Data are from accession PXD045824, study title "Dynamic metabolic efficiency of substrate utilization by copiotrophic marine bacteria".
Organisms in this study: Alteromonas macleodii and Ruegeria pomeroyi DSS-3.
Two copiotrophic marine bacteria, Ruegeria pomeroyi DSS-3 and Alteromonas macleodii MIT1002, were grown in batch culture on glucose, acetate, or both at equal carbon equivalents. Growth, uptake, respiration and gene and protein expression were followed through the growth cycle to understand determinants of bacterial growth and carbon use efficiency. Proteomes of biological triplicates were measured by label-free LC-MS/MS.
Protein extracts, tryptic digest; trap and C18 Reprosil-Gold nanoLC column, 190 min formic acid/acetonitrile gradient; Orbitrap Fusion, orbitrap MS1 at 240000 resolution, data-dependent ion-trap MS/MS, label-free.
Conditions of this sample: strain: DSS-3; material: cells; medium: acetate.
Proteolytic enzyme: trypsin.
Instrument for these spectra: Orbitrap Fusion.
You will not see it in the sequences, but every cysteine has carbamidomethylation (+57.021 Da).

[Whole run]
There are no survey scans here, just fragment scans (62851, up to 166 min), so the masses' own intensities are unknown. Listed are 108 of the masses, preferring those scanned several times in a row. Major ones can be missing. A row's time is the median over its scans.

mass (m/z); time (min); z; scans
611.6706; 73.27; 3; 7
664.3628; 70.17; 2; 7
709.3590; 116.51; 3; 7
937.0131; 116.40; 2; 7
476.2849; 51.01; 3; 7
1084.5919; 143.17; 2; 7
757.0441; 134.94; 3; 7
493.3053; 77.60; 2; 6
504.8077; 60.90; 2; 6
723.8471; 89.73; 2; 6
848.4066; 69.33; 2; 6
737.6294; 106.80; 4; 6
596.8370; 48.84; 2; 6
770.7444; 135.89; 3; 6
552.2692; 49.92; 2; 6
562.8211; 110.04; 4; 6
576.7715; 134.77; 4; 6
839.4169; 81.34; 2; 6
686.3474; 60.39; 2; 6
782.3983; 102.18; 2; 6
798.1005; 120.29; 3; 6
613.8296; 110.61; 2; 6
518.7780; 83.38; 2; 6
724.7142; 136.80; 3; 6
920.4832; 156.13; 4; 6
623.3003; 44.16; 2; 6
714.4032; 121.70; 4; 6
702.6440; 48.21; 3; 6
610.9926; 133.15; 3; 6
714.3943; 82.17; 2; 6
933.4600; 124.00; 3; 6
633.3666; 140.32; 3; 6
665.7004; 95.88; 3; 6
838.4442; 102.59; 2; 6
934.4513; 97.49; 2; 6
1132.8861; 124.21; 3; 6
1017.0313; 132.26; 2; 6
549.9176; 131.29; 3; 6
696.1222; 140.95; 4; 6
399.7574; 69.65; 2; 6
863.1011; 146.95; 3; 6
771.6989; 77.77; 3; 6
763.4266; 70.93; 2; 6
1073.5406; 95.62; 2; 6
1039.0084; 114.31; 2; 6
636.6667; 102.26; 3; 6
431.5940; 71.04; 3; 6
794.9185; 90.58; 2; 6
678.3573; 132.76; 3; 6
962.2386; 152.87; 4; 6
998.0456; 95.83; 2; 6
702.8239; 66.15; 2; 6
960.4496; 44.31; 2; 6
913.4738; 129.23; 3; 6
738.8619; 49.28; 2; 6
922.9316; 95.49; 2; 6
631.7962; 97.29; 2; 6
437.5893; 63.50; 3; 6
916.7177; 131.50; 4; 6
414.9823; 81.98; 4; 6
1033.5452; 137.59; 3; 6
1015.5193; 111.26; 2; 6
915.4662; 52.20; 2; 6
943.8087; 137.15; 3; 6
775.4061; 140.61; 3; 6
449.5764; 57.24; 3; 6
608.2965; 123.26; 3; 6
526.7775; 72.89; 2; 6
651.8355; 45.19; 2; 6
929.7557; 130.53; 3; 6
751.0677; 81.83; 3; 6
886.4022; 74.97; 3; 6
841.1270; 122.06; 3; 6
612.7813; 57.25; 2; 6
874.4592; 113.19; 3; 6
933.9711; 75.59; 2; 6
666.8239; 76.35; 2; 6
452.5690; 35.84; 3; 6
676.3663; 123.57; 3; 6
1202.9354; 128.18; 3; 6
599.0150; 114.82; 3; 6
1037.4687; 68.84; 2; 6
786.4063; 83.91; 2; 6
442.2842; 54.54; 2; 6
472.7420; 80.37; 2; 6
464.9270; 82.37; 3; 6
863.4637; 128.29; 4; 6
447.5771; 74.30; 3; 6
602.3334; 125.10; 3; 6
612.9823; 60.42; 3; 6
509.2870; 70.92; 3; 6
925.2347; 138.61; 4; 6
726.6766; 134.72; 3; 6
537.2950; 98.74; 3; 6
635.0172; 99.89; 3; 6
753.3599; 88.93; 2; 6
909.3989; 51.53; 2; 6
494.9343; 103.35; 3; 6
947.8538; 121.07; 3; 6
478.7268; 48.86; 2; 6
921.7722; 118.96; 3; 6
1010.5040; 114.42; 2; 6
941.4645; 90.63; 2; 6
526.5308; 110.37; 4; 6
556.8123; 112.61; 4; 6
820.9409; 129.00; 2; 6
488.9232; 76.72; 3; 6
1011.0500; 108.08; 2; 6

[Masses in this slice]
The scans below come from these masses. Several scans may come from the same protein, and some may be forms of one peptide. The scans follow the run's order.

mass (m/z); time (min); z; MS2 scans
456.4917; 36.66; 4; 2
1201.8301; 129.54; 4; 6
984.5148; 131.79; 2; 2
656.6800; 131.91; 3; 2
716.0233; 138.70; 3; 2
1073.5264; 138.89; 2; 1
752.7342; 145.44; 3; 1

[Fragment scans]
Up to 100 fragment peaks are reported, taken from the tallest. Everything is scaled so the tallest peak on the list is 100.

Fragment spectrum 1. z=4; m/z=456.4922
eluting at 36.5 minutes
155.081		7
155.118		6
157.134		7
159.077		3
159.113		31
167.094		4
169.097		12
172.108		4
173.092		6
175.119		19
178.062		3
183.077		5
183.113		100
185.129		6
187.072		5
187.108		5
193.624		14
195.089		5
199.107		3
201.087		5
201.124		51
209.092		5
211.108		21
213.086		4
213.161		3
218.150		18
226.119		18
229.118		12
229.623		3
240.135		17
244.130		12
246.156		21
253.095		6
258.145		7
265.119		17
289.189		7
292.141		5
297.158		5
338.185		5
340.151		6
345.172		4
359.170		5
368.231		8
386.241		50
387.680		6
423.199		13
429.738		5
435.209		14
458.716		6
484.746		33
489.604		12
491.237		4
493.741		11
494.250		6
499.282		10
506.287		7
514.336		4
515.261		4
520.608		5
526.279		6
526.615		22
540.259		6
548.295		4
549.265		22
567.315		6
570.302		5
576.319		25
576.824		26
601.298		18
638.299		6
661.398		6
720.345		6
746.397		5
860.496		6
Call: EVEADKPGHGAAFKPAAK
Probability: 99%
Close rivals: none found
Protein: MOSC domain protein (SPO3104, Q5LNU9)
Peak annotations:
- y4(2+), 193.624
- a2, 201.124
- b2-18, 211.108
- y2, 218.150
- b2, 229.118
- internal-PAA, 240.135
- y3, 289.189
- internal-PGH, 292.141
- b3-18, 340.151
- y4-18, 368.231
- y4, 386.241
- internal-PGHGAA, 491.237
- y10(2+), 499.282
- y5, 514.336
- y12(2+), 576.319
- y12(2+) M+1, 576.824
- y6, 661.398
- y9, 860.496

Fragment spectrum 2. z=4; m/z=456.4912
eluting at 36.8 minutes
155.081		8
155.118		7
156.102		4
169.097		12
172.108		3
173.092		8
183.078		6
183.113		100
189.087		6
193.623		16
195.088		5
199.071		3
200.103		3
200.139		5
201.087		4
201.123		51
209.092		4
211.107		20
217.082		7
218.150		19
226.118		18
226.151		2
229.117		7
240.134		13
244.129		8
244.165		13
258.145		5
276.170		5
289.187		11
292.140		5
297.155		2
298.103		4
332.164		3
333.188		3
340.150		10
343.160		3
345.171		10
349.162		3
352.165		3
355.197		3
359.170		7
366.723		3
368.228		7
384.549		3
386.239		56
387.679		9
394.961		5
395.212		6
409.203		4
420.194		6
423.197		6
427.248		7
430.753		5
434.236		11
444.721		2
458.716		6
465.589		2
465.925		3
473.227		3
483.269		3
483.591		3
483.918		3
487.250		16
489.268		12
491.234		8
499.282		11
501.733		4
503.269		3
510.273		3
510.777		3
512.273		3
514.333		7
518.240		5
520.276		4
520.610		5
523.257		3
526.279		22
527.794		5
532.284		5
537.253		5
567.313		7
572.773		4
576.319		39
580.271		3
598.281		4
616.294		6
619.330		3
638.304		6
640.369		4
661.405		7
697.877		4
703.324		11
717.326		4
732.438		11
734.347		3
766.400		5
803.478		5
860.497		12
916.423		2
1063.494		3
Same precursor as scan 1 and at about the same time. Shared peaks include scan 1's y3, y4, y4(2+), y5, y6, y9, y10(2+) and y12(2+).
Call: EVEADKPGHGAAFKPAAK
Probability: 99%
Close rivals: none found
Protein: MOSC domain protein (SPO3104, Q5LNU9)
Peak annotations:
- internal-PG, 155.081
- internal-PA, 169.097
- internal-EA-28, 173.092
- internal-EA-18, 183.078
- y4(2+), 193.623
- internal-GH, 195.088
- internal-GAA, 200.103
- y2-18, 200.139
- internal-EA, 201.087
- a2, 201.123
- b2-18, 211.107
- y2, 218.150
- b2, 229.117
- internal-PAA, 240.134
- internal-DK, 244.129
- internal-FK, 276.170
- y3, 289.187
- internal-PGH, 292.140
- y10(3+), 333.188
- b3-18, 340.150
- internal-PGHG, 349.162
- y7(2+), 366.723
- y4-18, 368.228
- y12(3+), 384.549
- y4, 386.239
- y13(3+), 427.248
- y9(2+), 430.753
- y14(3+), 465.589
- y14(3+) M+1, 465.925
- b9-18(2+), 473.227
- y15(3+), 489.268
- internal-PGHGAA, 491.234
- y10(2+), 499.282
- b10-18(2+), 501.733
- y5, 514.333
- y11(2+), 527.794
- y16(3+), 532.284
- b11-18(2+), 537.253
- b12-18(2+), 572.773
- y12(2+), 576.319
- y13(2+), 640.369
- y6, 661.405
- y14(2+), 697.877
- y7, 732.438
- y8, 803.478
- y9, 860.497

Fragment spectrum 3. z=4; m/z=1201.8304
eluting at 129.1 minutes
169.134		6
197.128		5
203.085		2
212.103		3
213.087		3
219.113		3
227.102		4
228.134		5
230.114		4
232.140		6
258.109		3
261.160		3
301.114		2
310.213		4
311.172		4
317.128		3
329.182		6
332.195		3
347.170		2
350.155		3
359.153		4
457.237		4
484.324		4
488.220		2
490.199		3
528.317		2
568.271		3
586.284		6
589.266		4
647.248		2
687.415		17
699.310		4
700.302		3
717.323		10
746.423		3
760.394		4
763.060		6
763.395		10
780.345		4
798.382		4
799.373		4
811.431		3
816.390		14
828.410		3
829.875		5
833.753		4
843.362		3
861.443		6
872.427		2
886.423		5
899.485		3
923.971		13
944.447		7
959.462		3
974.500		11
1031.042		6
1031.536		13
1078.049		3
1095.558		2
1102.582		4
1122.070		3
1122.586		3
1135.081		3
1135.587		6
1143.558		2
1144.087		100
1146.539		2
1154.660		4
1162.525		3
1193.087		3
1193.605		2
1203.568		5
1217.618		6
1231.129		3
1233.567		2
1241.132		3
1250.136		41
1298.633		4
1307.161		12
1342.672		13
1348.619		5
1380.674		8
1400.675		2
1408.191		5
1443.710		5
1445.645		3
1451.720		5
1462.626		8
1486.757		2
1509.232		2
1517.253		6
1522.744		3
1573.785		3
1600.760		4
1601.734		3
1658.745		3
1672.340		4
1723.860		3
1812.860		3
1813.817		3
Call: no peptide assigned

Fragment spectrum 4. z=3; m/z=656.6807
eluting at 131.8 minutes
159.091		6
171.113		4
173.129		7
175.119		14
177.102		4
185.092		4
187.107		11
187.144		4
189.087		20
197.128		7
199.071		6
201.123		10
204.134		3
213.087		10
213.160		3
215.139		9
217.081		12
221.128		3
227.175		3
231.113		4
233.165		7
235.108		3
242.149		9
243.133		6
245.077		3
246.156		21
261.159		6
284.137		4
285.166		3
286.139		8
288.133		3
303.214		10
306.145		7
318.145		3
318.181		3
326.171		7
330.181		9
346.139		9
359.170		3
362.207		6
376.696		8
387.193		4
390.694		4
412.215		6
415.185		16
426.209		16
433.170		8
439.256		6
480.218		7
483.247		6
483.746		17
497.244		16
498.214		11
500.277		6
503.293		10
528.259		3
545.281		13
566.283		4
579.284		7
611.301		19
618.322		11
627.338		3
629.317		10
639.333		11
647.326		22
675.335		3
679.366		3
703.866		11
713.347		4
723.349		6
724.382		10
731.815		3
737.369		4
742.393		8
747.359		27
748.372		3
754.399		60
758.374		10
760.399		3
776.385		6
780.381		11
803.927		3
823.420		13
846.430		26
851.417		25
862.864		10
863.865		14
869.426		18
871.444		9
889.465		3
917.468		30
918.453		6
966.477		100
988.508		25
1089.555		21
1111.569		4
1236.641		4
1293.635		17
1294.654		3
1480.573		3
Call: LGDELTLFIPDQRPWAP
Probability: 99%
Close rivals: none found
Protein: MOSC domain protein (SPO3104, Q5LNU9)
Peak annotations:
- imm W, 159.091
- b2, 171.113
- y2, 187.107
- b3, 286.139
- internal-IPD, 326.171
- internal-TLF, 362.207
- b4, 415.185
- y7-18(2+), 426.209
- y8(2+), 483.746
- internal-PDQR, 497.244
- b6-18, 611.301
- b6, 629.317
- b7-18, 724.382
- y6-17, 737.369
- b7, 742.393
- y6, 754.399
- internal-PDQRPW, 780.381
- y7-18, 851.417
- y7, 869.426
- b8, 889.465
- y8, 966.477
Likely co-fragmented peptide: DTFSLLGFTAAVEDAEKR [z=3] - y1 175.119, b2 217.081, y2 303.214, y4 503.293, y5 618.322, y6 747.359, y7 846.430, y8 917.468, y9 988.508, y10 1089.555, y12 1293.635

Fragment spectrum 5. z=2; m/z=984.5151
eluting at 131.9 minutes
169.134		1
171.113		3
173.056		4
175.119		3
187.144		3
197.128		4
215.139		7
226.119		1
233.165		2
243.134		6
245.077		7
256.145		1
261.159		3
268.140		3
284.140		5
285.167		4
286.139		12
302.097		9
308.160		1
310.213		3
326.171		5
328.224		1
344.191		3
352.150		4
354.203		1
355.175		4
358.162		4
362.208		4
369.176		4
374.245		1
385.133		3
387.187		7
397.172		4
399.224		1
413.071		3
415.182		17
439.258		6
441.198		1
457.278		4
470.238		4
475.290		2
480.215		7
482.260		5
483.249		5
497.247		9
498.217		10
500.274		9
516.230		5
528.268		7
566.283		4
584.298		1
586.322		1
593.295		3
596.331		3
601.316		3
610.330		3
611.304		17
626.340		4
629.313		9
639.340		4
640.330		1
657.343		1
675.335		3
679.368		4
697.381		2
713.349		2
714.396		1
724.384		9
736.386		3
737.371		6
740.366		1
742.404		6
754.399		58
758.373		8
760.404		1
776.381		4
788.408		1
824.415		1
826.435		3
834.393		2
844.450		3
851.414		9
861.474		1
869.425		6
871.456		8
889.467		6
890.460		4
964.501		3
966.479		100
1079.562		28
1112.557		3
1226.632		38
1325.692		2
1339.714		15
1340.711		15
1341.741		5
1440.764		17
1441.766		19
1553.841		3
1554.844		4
The same neutral mass as scan 4, at another charge and at about the same time. Shared peaks include scan 4's b3, b4, b6, b7, b8, y6, y7 and y8.
Call: LGDELTLFIPDQRPWAP
Probability: 99%
Close rivals: none found
Protein: MOSC domain protein (SPO3104, Q5LNU9)
Peak annotations:
- b2, 171.113
- internal-GD, 173.056
- internal-LT-28, 187.144
- internal-LT-18, 197.128
- internal-LT, 215.139
- internal-LF-28, 233.165
- internal-EL, 243.134
- internal-DE, 245.077
- internal-PW-28, 256.145
- internal-LF, 261.159
- internal-PW, 284.140
- internal-QR, 285.167
- b3, 286.139
- internal-GDE, 302.097
- internal-LTL-18, 310.213
- internal-IPD, 326.171
- internal-LTL, 328.224
- y3-18, 355.175
- internal-DEL, 358.162
- internal-TLF, 362.208
- internal-LFI, 374.245
- a4, 387.187
- b4-18, 397.172
- b4, 415.182
- y4, 470.238
- internal-LTLF, 475.290
- internal-PDQR, 497.247
- a5, 500.274
- b5, 528.268
- a6, 601.316
- b6-18, 611.304
- y5, 626.340
- b6, 629.313
- b7-18, 724.384
- y6-17, 737.371
- b7, 742.404
- y6, 754.399
- y7-18, 851.414
- a8, 861.474
- y7, 869.425
- b8-18, 871.456
- b8, 889.467
- y15-18(2+), 890.460
- y8, 966.479
- y9, 1079.562
- y10, 1226.632
- y11, 1339.714
- y11 M+1, 1340.711
- y12, 1440.764
- y12 M+1, 1441.766
- y13, 1553.841
- y13 M+1, 1554.844

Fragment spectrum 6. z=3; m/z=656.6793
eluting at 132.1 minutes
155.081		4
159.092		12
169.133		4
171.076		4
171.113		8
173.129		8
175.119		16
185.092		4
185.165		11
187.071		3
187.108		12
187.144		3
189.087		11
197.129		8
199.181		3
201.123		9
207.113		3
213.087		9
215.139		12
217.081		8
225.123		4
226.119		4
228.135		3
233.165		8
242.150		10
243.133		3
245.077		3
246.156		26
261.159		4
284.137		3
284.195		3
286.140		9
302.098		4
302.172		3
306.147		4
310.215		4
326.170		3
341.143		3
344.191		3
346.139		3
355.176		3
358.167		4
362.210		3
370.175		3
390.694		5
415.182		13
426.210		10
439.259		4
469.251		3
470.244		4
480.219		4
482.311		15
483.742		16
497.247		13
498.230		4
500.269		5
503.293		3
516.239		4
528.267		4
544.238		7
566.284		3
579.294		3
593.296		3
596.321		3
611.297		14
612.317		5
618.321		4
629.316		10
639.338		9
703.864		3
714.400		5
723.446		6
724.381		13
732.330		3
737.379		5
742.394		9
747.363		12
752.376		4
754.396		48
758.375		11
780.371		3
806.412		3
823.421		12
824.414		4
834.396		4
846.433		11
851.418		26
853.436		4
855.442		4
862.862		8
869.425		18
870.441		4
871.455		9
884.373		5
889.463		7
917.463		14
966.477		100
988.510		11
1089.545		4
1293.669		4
Same neutral mass as scan 5, in a different charge state and at about the same time. Shared peaks include scan 5's b5, b6, b7, b8, y4, y6, y7 and y8.
Call: LGDELTLFIPDQRPWAP
Probability: 99%
Close rivals: none found
Protein: MOSC domain protein (SPO3104, Q5LNU9)
Peak annotations:
- imm W, 159.092
- b2, 171.113
- internal-PD-28, 185.092
- y2, 187.108
- internal-LT-28, 187.144
- internal-LT-18, 197.129
- internal-PD, 213.087
- internal-LT, 215.139
- internal-EL-18, 225.123
- internal-LF-28, 233.165
- internal-EL, 243.133
- internal-DE, 245.077
- internal-LF, 261.159
- internal-PW, 284.137
- b3, 286.140
- internal-GDE, 302.098
- internal-IPD, 326.170
- internal-PDQ, 341.143
- y3-18, 355.176
- b4, 415.182
- y7-18(2+), 426.210
- y4, 470.244
- y8(2+), 483.742
- internal-PDQR, 497.247
- a5, 500.269
- b5, 528.267
- b6-18, 611.297
- b6, 629.316
- a7, 714.400
- b7-18, 724.381
- y6-17, 737.379
- b7, 742.394
- y6, 754.396
- y7-18, 851.418
- y7, 869.425
- b8-18, 871.455
- b8, 889.463
- y8, 966.477
Likely co-fragmented peptide: DTFSLLGFTAAVEDAEKR [z=3] - y1 175.119, b2 217.081, y4 503.293, y5 618.321, y6 747.363, y7 846.433, y8 917.463, y9 988.510, y10 1089.545

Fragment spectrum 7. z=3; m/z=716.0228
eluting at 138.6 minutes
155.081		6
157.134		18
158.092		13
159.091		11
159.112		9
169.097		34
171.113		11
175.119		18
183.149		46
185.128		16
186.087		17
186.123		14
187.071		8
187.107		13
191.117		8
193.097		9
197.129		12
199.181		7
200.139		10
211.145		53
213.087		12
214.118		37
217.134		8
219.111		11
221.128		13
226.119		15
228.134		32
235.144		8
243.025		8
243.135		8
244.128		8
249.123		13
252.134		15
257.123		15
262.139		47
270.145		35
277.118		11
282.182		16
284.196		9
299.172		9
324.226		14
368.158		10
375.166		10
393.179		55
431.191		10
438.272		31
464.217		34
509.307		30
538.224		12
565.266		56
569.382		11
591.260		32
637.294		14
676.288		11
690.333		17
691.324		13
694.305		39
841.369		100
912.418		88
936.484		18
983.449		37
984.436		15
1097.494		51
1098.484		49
Call: VSTFGYAPLINAAFETAMDK
Probability: 99%
Close rivals: none found
Protein: Phosphate transport system permease protein PstA (pstA, Q5LS20)
Peak annotations:
- internal-NA-28, 158.092
- a2, 159.112
- b2-18, 169.097
- internal-PL-28, 183.149
- internal-NA, 186.087
- b2, 187.107
- internal-AF-28, 191.117
- internal-IN-28, 200.139
- internal-PL, 211.145
- internal-AF, 219.111
- internal-TF-28, 221.128
- internal-IN, 228.134
- y2-18, 244.128
- internal-TF, 249.123
- internal-NAA, 257.123
- y2, 262.139
- b3-18, 270.145
- internal-FE, 277.118
- internal-APL, 282.182
- internal-INA, 299.172
- internal-PLI, 324.226
- internal-FGY, 368.158
- y3-18, 375.166
- y3, 393.179
- internal-PLIN, 438.272
- y4, 464.217
- internal-PLINA, 509.307
- y5, 565.266
- b6-18, 637.294
- y6-18, 676.288
- y6, 694.305
- y7, 841.369
- y8, 912.418
- b9, 936.484
- y9, 983.449
- y10, 1097.494

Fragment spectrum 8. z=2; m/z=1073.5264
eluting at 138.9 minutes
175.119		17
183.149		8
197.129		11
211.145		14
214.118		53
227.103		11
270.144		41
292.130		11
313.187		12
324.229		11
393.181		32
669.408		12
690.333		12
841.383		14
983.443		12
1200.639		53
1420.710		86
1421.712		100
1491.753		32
The same neutral mass as scan 7, in a different charge state and at about the same time. Recurring here: that scan's y3, y7 and y9.
Call: VSTFGYAPLINAAFETAMDK
Probability: 90%
Close rivals: none found
Protein: Phosphate transport system permease protein PstA (pstA, Q5LS20)
Peak annotations:
- internal-PL-28, 183.149
- internal-PL, 211.145
- b3-18, 270.144
- internal-GYA, 292.130
- internal-PLI, 324.229
- y3, 393.181
- y7, 841.383
- y9, 983.443
- y13, 1420.710
- y13 M+1, 1421.712
- y14, 1491.753

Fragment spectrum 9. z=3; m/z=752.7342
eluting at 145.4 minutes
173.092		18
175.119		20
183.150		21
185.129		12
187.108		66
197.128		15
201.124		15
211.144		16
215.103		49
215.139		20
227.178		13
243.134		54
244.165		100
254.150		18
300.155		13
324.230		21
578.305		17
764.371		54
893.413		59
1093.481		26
Call: no confident match

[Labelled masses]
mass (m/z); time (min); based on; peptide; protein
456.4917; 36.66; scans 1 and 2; EVEADKPGHGAAFKPAAK; MOSC domain protein (Q5LNU9)
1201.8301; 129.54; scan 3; not assigned; -
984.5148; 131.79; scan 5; LGDELTLFIPDQRPWAP; MOSC domain protein (Q5LNU9)
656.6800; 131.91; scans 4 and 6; LGDELTLFIPDQRPWAP; MOSC domain protein (Q5LNU9)
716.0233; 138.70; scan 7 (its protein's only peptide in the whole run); VSTFGYAPLINAAFETAMDK; pstA (rests on one peptide)
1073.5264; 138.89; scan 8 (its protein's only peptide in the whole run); VSTFGYAPLINAAFETAMDK; pstA (rests on one peptide)
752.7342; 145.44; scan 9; not assigned; -

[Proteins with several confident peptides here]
- Scans 1, 2, 4, 5 and 6: 2 peptides of MOSC domain protein (SPO3104, Q5LNU9). These scans cover residues 142-159 and 176-192 of its 192 residues.